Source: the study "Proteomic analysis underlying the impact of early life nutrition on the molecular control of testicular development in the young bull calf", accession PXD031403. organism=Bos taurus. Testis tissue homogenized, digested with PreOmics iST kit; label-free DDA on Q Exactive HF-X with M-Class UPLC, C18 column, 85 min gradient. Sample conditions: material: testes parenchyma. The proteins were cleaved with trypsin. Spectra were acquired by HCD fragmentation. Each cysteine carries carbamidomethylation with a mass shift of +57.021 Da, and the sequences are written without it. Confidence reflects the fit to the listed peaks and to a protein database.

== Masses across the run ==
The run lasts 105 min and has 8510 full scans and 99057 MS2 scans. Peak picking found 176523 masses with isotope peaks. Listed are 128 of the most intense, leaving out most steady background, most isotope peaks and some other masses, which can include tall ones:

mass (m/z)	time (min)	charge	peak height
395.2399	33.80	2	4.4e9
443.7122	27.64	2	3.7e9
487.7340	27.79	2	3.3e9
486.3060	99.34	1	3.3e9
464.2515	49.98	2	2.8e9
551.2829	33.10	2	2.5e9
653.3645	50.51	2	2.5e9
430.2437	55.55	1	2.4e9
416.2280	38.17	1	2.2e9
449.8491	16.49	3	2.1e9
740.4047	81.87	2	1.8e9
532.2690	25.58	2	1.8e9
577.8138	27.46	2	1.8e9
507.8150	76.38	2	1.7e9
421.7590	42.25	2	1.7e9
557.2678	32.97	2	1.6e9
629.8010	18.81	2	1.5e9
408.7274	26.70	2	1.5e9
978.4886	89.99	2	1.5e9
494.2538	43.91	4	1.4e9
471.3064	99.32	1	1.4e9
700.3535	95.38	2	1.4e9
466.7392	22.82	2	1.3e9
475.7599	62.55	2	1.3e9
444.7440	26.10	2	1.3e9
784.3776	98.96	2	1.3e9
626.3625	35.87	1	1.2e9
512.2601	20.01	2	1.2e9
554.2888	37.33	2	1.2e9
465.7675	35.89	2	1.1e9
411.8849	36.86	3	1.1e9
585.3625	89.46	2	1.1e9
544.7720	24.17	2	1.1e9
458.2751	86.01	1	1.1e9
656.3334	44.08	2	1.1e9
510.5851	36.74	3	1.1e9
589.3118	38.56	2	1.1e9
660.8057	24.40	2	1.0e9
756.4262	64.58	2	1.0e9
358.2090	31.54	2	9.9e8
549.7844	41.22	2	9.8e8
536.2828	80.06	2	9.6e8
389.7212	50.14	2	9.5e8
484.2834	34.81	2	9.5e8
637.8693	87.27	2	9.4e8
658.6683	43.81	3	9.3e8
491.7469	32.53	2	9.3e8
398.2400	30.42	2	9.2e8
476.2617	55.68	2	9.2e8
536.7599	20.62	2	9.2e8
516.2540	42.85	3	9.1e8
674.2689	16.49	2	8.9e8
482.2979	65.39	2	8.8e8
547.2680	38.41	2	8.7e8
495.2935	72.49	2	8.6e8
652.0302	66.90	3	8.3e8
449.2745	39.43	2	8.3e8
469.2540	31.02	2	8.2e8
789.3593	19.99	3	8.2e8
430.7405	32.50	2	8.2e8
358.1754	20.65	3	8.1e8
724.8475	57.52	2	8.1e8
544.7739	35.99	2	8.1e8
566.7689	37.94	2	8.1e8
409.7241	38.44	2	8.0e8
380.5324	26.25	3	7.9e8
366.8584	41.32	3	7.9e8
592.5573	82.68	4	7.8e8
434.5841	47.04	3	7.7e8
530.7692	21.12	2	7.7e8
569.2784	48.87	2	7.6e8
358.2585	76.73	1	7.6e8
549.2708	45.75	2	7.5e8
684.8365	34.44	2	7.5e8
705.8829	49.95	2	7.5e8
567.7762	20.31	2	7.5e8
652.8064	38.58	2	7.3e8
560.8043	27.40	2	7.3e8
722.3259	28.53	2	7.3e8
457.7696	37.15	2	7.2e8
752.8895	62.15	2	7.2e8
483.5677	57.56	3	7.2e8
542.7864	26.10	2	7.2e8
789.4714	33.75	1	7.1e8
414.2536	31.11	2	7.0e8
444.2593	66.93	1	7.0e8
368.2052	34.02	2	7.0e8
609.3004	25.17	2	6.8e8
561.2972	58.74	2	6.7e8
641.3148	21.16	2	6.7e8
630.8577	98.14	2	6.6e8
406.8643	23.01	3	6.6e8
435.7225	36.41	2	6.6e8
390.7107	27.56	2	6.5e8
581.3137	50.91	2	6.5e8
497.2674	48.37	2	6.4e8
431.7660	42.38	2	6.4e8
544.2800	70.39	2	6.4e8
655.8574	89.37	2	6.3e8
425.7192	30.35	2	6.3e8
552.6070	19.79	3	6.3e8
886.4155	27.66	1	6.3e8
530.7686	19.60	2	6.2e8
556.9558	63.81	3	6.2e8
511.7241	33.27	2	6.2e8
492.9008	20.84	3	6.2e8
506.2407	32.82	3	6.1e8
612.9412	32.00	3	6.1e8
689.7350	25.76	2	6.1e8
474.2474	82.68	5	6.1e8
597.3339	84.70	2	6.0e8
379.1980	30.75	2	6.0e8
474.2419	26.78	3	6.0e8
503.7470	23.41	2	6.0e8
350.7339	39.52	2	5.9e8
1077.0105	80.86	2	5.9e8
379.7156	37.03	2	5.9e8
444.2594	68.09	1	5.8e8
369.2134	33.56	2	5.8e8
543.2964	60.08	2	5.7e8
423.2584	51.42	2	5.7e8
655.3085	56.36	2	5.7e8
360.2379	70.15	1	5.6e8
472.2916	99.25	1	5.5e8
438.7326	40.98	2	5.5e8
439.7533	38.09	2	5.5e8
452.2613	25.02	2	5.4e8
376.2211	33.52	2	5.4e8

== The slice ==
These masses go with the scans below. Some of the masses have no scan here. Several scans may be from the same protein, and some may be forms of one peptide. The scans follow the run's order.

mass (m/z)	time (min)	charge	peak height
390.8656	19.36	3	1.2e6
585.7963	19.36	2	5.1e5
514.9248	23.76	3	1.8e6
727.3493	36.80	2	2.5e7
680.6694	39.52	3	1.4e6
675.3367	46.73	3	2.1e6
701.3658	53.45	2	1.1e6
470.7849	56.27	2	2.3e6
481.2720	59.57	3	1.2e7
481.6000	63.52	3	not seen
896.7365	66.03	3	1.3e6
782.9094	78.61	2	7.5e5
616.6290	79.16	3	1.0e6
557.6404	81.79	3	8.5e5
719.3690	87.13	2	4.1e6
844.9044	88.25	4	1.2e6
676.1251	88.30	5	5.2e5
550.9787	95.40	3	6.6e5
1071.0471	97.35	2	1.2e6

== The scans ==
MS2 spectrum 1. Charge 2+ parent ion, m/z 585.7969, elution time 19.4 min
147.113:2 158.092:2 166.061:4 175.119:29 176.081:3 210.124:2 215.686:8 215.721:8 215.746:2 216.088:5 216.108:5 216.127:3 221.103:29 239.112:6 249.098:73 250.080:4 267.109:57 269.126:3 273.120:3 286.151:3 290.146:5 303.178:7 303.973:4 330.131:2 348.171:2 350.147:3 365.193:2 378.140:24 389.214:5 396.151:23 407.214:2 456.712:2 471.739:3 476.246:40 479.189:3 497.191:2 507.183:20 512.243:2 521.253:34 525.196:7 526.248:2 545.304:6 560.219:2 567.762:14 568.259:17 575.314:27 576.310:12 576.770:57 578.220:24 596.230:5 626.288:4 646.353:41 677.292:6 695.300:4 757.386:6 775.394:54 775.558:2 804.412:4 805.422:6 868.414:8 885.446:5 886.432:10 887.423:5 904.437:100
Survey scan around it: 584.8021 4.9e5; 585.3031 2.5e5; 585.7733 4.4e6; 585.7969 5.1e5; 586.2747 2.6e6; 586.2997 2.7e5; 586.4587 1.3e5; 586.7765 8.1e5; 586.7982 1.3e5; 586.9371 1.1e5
Proposed sequence: ERPQDLEQR (90%)
Source protein: RAC-alpha serine/threonine-protein kinase (AKT1, Q01314)
Fragment matches:
175.12	y1
303.18	y2
545.30	y4
885.45	y7
286.15	b2
626.29	b5
868.41	b7
158.09	y1-NH3
269.13	b2-NH3
365.19	b3-H2O
Likely also present: EHEEAVSVDR [z=2] - b2 267.11, y2 290.15, y3 389.21, b3 396.15, y4 476.25, b4 525.20, y5 575.31, b5 596.23, y6 646.35, b6 695.30, y7 775.39, y8 904.44

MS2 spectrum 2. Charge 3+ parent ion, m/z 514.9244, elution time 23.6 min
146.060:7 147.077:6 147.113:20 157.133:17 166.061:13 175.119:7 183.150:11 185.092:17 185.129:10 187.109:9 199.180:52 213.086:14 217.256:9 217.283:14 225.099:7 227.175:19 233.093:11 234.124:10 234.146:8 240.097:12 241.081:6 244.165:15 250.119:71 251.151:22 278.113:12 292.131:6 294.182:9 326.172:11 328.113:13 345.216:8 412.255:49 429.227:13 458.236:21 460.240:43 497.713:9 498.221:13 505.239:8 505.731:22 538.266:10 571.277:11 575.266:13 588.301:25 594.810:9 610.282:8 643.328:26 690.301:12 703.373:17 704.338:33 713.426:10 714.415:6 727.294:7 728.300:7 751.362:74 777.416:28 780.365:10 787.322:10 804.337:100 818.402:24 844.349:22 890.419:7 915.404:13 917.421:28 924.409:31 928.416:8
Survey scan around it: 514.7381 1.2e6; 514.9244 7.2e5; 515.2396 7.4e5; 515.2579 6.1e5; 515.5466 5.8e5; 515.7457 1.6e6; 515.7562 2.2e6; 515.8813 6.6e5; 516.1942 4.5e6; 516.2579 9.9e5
Proposed sequence: EQPLDAGKPGAACTK (90%)
Source protein: Transcription elongation factor A protein-like 4 (TCEAL4, A0AAA9TRF8)
Fragment matches:
147.11	y1
704.34	y7
538.27	y11^2
594.81	y12^2
643.33	y13^2
429.23	y13^3
240.10	b2-H2O
241.08	b2-NH3

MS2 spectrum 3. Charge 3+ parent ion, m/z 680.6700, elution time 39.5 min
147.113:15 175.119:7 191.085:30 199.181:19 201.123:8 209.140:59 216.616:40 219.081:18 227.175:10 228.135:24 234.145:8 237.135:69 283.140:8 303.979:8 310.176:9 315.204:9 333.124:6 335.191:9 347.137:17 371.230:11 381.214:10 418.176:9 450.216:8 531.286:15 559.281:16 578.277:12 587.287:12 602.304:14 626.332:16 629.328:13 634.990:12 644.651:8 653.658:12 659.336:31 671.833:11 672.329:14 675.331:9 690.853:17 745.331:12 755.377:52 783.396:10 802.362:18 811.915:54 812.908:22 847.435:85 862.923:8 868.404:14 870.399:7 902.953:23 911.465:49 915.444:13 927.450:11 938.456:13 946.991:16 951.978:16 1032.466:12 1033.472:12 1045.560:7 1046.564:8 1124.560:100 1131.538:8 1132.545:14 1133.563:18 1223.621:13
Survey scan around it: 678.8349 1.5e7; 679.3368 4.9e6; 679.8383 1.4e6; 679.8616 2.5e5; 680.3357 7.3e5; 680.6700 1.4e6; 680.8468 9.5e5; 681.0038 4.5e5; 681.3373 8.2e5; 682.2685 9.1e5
Proposed sequence: M(+15.99)AQALEELRAQHDEQVR (99%)
Source protein: Lamin-B2 (LMNB2, F1MJI7)
Fragment matches:
175.12	y1
531.29	y4
626.33	y10^2
690.85	y11^2
755.38	y12^2
811.92	y13^2
847.44	y14^2
911.47	y15^2
946.99	y16^2
219.08	b2
347.14	b3
418.18	b4
902.95	y15-NH3^2
283.14	b3-CH4SO
191.09	a2
659.34	precursor-CH4SO^3
Likely also present: HVSVNFVQDTSK [z=2] - y1 147.11, y2 234.15, b2 237.14, y3 335.19, y5 578.28, y8 938.46, y10 1124.56, y11 1223.62

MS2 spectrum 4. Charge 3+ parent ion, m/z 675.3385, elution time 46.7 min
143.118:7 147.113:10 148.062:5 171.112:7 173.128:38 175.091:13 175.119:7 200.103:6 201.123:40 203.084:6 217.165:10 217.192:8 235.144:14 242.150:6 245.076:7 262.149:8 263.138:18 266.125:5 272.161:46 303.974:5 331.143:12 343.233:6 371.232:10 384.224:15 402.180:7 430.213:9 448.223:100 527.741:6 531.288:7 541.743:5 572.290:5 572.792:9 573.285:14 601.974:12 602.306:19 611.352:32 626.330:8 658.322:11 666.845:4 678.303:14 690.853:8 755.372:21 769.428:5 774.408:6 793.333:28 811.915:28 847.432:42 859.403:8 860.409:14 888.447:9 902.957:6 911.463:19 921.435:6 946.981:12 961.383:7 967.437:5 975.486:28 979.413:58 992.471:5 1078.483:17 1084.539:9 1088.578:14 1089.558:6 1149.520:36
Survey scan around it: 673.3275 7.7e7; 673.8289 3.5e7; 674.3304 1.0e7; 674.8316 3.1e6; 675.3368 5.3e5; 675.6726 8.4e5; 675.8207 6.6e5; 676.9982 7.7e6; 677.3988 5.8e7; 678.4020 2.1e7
Compared with scan 3, this peptide measures about 15.99 Da lighter. The peaks in common include that scan's y4, y10^2, y11^2, y12^2, y13^2, y14^2, y15^2 and y16^2. Shifted by that mass: that scan's b2 to 203.08, b3 to 331.14, b4 to 402.18.
Proposed sequence: MAQALEELRAQHDEQVR (99%)
Source protein: Lamin-B2 (LMNB2, F1MJI7)
Fragment matches:
175.12	y1
531.29	y4
626.33	y10^2
690.85	y11^2
755.37	y12^2
811.92	y13^2
847.43	y14^2
911.46	y15^2
946.98	y16^2
203.08	b2
331.14	b3
402.18	b4
902.96	y15-NH3^2
175.09	a2
384.22	AQAL internal

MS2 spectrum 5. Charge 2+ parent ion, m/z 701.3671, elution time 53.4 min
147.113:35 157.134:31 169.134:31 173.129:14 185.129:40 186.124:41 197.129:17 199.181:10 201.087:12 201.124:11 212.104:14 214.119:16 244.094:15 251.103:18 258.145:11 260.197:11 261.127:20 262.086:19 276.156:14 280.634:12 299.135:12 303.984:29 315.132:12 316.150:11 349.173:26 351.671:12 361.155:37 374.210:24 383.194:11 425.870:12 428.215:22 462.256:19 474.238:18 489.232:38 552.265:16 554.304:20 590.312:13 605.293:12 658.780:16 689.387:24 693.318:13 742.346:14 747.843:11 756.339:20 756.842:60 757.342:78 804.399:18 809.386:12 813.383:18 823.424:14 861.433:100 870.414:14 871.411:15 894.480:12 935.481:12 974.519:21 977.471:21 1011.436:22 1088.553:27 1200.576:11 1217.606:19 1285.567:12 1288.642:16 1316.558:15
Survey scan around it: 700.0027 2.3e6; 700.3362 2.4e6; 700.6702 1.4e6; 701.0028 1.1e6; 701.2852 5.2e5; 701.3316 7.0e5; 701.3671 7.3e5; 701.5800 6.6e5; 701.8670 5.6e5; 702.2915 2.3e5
Proposed sequence: IAENLGDVQISDK (99%)
Source protein: Mitochondrial disaggregase (CLPB, Q5E9N5)
Fragment matches:
147.11	y1
349.17	y3
462.26	y4
590.31	y5
689.39	y6
861.43	y8
974.52	y9
1088.55	y10
1217.61	y11
1288.64	y12
185.13	b2
428.22	b4
1200.58	y11-NH3
157.13	a2
315.13	AEN internal
316.15	ISD internal
Likely also present: NVM(+15.99)LLPVGSADDGAHSQNEK [z=3] - b2 214.12, y2 276.16, b3 361.16, b4 474.24, y5 605.29, y6 742.35, y7 813.38

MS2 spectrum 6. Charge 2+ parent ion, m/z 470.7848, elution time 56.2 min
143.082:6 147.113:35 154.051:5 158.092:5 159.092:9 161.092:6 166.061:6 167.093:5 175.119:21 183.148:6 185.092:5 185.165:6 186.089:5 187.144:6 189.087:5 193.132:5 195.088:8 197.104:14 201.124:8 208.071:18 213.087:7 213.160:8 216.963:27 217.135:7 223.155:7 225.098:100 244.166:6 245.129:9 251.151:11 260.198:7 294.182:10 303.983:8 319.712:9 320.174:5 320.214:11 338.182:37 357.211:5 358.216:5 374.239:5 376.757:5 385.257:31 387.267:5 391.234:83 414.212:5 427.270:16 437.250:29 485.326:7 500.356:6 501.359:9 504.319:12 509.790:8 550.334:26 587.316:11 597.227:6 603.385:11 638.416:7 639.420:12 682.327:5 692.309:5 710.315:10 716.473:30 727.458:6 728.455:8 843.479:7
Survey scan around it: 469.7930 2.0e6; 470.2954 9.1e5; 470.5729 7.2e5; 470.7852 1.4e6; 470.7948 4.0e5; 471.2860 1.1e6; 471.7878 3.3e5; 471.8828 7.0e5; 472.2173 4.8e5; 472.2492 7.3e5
Proposed sequence: SHIVIPFK (99%)
Source protein: Amyloid beta precursor like protein 2 (APLP2, F1N226)
Fragment matches:
147.11	y1
294.18	y2
391.23	y3
504.32	y4
603.39	y5
716.47	y6
427.27	y7^2
225.10	b2
338.18	b3
437.25	b4
550.33	b5
320.17	b3-H2O
197.10	a2
185.17	IV-CO internal
213.16	IV internal
217.14	PF-CO internal
223.16	HI-CO internal
245.13	PF internal
251.15	HI internal
Likely also present: ASDHEGLLSDPLR [z=3] - y1 175.12, y3 385.26, y5 587.32, b6 597.23, b7 710.32

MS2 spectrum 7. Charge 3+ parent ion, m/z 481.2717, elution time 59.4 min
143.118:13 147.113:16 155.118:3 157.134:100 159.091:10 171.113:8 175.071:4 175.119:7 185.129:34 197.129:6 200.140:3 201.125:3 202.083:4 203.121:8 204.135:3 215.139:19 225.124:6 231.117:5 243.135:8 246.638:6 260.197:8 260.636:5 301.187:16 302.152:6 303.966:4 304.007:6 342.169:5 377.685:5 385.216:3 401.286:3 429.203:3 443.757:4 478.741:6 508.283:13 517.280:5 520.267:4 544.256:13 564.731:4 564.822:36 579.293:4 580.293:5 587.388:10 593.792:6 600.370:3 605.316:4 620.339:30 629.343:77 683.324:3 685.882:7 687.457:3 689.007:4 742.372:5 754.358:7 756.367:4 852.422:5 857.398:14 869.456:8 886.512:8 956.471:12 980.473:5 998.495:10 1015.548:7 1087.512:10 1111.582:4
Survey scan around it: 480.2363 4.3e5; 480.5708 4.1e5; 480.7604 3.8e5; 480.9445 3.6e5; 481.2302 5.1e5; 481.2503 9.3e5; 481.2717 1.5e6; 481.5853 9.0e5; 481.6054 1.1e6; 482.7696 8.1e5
Proposed sequence: ALELENDRLQLK (99%)
Source protein: Lamin-B2 (LMNB2, F1MJI7)
Fragment matches:
147.11	y1
260.20	y2
886.51	y7
443.76	y7^2
1015.55	y8
508.28	y8^2
564.82	y9^2
629.34	y10^2
685.88	y11^2
185.13	b2
620.34	y10-H2O^2
157.13	a2
215.14	LE-CO internal
225.12	LE-H2O internal
243.14	LE internal
385.22	DRL internal
Likely also present: ALAVMVDHLESEK [z=3] - y5 605.32, y6 742.37, y7 857.40, y8 956.47, y9 1087.51

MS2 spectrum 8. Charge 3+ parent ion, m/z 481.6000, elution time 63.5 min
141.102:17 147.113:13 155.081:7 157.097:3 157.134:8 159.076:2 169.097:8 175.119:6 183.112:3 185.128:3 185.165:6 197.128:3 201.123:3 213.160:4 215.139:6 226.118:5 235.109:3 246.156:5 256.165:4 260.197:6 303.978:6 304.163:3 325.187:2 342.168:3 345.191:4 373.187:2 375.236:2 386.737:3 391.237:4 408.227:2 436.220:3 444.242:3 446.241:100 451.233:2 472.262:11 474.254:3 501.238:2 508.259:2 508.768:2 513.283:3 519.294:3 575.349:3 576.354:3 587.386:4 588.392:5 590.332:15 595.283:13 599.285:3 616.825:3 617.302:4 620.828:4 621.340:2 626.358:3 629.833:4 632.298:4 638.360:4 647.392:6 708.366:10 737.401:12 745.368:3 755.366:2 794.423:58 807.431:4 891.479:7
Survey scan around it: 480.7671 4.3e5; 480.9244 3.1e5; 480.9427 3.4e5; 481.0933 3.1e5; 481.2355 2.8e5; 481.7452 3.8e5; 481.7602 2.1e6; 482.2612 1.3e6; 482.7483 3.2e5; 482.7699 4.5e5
Proposed sequence: ALELEN(+0.98)DRLQLK (45%)
Source protein: Lamin-B2 (LMNB2, F1MJI7), if the peptide is right
Fragment matches:
147.11	y1
260.20	y2
386.74	y6^2
508.77	y8^2
629.83	y10^2
185.13	b2
620.83	y10-H2O^2
157.13	a2

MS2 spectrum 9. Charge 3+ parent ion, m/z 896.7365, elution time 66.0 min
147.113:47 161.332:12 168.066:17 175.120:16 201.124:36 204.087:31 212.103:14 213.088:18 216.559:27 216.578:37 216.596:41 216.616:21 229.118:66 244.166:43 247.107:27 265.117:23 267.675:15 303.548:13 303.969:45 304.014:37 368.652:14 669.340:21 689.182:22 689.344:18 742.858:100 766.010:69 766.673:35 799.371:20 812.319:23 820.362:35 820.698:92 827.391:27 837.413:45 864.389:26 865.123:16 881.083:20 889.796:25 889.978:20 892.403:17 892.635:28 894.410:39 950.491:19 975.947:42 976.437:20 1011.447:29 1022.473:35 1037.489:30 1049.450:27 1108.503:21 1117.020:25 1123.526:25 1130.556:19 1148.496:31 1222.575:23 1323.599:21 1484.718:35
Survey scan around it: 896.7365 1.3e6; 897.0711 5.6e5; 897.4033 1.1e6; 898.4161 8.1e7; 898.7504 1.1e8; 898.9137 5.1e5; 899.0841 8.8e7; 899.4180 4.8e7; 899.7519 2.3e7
Proposed sequence: not identified

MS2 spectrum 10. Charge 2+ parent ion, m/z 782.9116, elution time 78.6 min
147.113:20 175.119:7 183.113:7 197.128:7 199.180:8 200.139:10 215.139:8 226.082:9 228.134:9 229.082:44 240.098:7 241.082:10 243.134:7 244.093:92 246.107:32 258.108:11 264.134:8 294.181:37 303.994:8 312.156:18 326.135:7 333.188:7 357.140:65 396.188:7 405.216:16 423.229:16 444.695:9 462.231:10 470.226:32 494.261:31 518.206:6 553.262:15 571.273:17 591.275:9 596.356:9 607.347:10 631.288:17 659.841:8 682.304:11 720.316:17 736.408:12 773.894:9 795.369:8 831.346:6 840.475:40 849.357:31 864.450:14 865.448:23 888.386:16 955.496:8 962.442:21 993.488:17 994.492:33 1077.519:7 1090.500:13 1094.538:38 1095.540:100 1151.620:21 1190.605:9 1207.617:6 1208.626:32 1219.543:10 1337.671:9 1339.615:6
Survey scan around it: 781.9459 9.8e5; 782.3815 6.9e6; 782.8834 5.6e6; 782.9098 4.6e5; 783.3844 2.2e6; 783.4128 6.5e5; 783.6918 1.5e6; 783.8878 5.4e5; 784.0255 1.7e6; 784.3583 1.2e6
Proposed sequence: QVDAPVDPFPLNPR (90%)
Source protein: Pre-rRNA-processing protein TSR1 homolog (TSR1, F1MSR6)
Fragment matches:
175.12	y1
596.36	y5
840.48	y7
955.50	y8
1151.62	y10
1337.67	y12
228.13	b2
326.14	b3-NH3
396.19	b4-H2O
200.14	a2
773.89	precursor-H2O^2

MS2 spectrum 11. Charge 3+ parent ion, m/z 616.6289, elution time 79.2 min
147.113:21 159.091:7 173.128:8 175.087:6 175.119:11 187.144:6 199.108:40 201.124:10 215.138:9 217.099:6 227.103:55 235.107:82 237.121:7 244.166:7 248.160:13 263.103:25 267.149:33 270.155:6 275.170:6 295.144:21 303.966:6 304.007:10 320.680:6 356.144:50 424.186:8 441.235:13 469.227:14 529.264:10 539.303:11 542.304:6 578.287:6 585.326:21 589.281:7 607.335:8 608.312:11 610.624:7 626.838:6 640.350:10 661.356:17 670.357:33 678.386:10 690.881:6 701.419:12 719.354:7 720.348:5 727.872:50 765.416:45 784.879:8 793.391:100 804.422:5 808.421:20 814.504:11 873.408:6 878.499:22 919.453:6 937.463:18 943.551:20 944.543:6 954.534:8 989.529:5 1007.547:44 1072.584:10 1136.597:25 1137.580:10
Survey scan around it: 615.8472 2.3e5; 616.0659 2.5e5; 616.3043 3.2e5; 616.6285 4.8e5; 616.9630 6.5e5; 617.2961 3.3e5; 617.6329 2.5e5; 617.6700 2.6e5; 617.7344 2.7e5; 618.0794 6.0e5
Proposed sequence: DFMDSVREEVTHQVR (99%)
Source protein: Beta-mannosidase (MANBA, Q29444)
Fragment matches:
175.12	y1
539.30	y4
270.16	y4^2
640.35	y5
320.68	y5^2
626.84	y10^2
670.36	y11^2
727.87	y12^2
793.39	y13^2
529.26	y13^3
578.29	y14^3
263.10	b2
661.36	y11-H2O^2
719.35	y12-NH3^2
784.88	y13-NH3^2
235.11	a2
610.62	precursor-H2O^3

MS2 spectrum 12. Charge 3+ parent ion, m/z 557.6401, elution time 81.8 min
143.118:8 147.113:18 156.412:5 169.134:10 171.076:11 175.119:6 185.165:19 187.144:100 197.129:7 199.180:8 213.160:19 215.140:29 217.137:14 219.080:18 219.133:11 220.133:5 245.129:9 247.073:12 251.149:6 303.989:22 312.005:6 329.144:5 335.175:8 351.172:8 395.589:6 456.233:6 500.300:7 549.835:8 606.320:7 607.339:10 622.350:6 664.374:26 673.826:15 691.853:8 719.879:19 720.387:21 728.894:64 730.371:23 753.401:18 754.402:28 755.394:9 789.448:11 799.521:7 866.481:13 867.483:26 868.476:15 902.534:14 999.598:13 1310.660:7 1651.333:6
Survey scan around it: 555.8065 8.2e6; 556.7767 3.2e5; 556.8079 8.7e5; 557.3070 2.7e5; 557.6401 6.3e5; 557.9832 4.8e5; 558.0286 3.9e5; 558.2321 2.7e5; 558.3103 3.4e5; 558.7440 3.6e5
Proposed sequence: TLENDVAELRAQLAK (99%)
Source protein: Lamin-B2 (LMNB2, F1MJI7)
Fragment matches:
147.11	y1
799.52	y7
999.60	y9
500.30	y9^2
549.84	y10^2
607.34	y11^2
664.37	y12^2
728.89	y13^2
215.14	b2
719.88	y13-H2O^2
720.39	y13-NH3^2
197.13	b2-H2O
754.40	b14-NH3^2
187.14	a2
329.14	NDV internal

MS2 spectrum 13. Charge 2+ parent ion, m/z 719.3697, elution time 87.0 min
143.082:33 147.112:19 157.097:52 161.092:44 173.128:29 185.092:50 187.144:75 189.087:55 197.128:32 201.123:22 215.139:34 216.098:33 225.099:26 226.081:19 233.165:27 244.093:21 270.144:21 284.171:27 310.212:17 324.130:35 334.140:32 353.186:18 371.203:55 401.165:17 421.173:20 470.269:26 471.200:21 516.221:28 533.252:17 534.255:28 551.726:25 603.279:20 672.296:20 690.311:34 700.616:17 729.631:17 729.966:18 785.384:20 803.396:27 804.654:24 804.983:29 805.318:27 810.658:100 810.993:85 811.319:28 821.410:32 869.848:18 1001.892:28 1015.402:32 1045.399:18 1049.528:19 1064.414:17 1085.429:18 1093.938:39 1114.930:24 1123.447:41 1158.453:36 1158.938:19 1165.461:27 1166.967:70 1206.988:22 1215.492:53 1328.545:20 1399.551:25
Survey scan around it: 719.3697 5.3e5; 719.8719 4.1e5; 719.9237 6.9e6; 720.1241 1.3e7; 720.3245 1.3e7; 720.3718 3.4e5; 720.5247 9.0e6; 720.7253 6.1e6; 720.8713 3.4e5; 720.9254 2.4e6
Proposed sequence: FLEDVITEMVNK (35%)
Source protein: Fibrous sheath interacting protein 2 (FSIP2, F1MB15), if the peptide is right
Fragment matches:
147.11	y1
603.28	y5-NH3
233.17	a2

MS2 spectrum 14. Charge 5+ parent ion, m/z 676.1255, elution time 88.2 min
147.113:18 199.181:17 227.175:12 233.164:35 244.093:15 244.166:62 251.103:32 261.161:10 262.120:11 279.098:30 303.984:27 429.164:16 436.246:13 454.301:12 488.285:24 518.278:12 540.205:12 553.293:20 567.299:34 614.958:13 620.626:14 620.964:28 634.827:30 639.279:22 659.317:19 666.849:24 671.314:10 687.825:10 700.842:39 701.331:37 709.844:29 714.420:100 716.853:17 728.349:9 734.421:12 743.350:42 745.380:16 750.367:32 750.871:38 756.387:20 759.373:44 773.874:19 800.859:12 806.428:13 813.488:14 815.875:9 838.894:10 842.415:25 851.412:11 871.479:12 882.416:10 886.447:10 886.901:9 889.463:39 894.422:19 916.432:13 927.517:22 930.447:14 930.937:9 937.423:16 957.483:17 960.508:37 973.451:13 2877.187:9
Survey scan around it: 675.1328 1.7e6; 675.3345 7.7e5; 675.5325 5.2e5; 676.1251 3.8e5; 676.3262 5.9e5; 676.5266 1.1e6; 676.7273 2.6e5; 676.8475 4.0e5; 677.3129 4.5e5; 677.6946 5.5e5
Proposed sequence: FLEDQIAHHPETVPSEDYYAYHFVPFPK (99%)
Source protein: Manganese-dependent ADP-ribose/CDP-alcohol diphosphatase (ADPRM, A7YY53)
Fragment matches:
147.11	y1
244.17	y2
488.29	y4
734.42	y6
871.48	y7
436.25	y7^2
553.29	y9^2
634.83	y10^2
773.87	y12^2
930.45	y15^2
620.63	y15^3
261.16	b2
659.32	b11^2
709.84	b12^2
759.37	b13^2
851.41	b15^2
973.45	b17^2
728.35	b6-H2O
700.84	b12-H2O^2
701.33	b12-NH3^2
750.37	b13-H2O^2
750.87	b13-NH3^2
842.42	b15-H2O^2
233.16	a2
244.09	DQ internal
429.16	PSED internal
620.96	y15^3 iso1
Likely also present: DYFNVPYPLPK [z=2] - b2 279.10, y4 454.30, b4 540.21, b5 639.28, y6 714.42, y7 813.49

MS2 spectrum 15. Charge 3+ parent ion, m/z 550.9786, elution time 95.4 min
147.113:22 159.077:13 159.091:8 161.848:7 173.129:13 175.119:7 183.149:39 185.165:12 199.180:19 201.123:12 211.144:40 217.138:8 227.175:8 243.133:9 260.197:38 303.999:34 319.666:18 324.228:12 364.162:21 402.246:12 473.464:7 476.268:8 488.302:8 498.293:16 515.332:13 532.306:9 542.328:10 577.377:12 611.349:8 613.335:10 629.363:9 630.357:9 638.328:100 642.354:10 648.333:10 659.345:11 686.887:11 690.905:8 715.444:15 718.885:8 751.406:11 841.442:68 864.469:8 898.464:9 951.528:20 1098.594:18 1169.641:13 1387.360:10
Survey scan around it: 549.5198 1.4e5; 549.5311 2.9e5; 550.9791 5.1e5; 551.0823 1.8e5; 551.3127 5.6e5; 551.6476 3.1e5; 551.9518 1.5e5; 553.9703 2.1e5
Proposed sequence: GTPLIAFSLLPHEQK (99%)
Source protein: Pre-rRNA-processing protein TSR1 homolog (TSR1, F1MSR6)
Fragment matches:
147.11	y1
638.33	y5
319.67	y5^2
751.41	y6
951.53	y8
476.27	y8^2
1098.59	y9
1169.64	y10
498.29	y13^3
159.08	b2
324.23	PLI internal
364.16	PHE internal
629.36	PLIAFS internal

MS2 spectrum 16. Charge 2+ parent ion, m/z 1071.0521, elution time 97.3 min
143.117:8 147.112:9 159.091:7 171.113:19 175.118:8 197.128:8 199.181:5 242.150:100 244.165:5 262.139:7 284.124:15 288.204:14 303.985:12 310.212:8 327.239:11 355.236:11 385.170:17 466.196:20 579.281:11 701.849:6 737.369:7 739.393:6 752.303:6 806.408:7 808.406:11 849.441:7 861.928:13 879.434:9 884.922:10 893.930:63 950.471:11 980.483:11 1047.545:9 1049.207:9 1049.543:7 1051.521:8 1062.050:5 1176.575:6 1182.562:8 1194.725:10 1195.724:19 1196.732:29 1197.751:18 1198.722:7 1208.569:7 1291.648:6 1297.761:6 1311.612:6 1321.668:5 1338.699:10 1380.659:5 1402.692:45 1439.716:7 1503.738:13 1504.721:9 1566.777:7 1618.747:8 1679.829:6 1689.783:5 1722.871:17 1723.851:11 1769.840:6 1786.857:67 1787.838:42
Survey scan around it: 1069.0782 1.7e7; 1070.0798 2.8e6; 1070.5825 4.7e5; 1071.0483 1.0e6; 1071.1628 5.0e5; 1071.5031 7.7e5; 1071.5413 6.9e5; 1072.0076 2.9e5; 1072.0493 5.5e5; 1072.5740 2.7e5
Proposed sequence: GIALPADTPEELQNIIGM(+15.99)DK (90%)
Source protein: Adenosine deaminase (ADA, P56658)
Fragment matches:
147.11	y1
262.14	y2
466.20	y4
579.28	y5
806.41	y7
1047.55	y9
1176.58	y10
1402.69	y12
701.85	y12^2
1503.74	y13
1618.75	y14
1689.78	y15
1786.86	y16
893.93	y16^2
950.47	y17^2
171.11	b2
242.15	b3
355.24	b4
739.39	b8
1769.84	y16-NH3
861.93	y16-CH4SO^2
884.92	y16-H2O^2
143.12	a2
327.24	a4
1062.05	precursor-H2O^2
284.12	PAD internal
385.17	PADT internal

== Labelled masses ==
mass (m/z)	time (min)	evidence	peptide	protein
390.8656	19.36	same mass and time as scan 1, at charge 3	ERPQDLEQR	AKT1
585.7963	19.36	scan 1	ERPQDLEQR	AKT1
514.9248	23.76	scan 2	EQPLDAGKPGAACTK	TCEAL4
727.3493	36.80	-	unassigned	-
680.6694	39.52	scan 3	M(+15.99)AQALEELRAQHDEQVR	LMNB2
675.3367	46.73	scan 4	MAQALEELRAQHDEQVR	LMNB2
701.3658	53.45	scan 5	IAENLGDVQISDK	CLPB
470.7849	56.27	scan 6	SHIVIPFK	APLP2
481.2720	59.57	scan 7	ALELENDRLQLK	LMNB2
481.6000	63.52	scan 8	ALELEN(+0.98)DRLQLK (only a guess)	LMNB2, if the peptide is right
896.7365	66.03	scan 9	unassigned	-
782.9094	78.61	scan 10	QVDAPVDPFPLNPR	TSR1
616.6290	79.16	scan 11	DFMDSVREEVTHQVR	MANBA
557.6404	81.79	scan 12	TLENDVAELRAQLAK	LMNB2
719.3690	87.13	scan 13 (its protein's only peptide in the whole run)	FLEDVITEMVNK (only a guess)	FSIP2, if the peptide is right (rests on one peptide)
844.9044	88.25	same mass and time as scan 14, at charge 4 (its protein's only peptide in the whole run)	FLEDQIAHHPETVPSEDYYAYHFVPFPK	ADPRM (rests on one peptide)
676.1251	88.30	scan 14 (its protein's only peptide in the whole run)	FLEDQIAHHPETVPSEDYYAYHFVPFPK	ADPRM (rests on one peptide)
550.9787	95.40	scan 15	GTPLIAFSLLPHEQK	TSR1
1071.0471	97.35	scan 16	GIALPADTPEELQNIIGM(+15.99)DK	ADA

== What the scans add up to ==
- Scans 3, 4, 7 and 12: 3 peptides of Lamin-B2 (LMNB2, F1MJI7). These scans cover residues 70-81, 176-190 and 260-276 of its 628 residues. Scan 8 may belong here too.
- Scans 10 and 15: 2 peptides of Pre-rRNA-processing protein TSR1 homolog (TSR1, F1MSR6). These scans cover residues 298-311 and 573-587 of its 801 residues.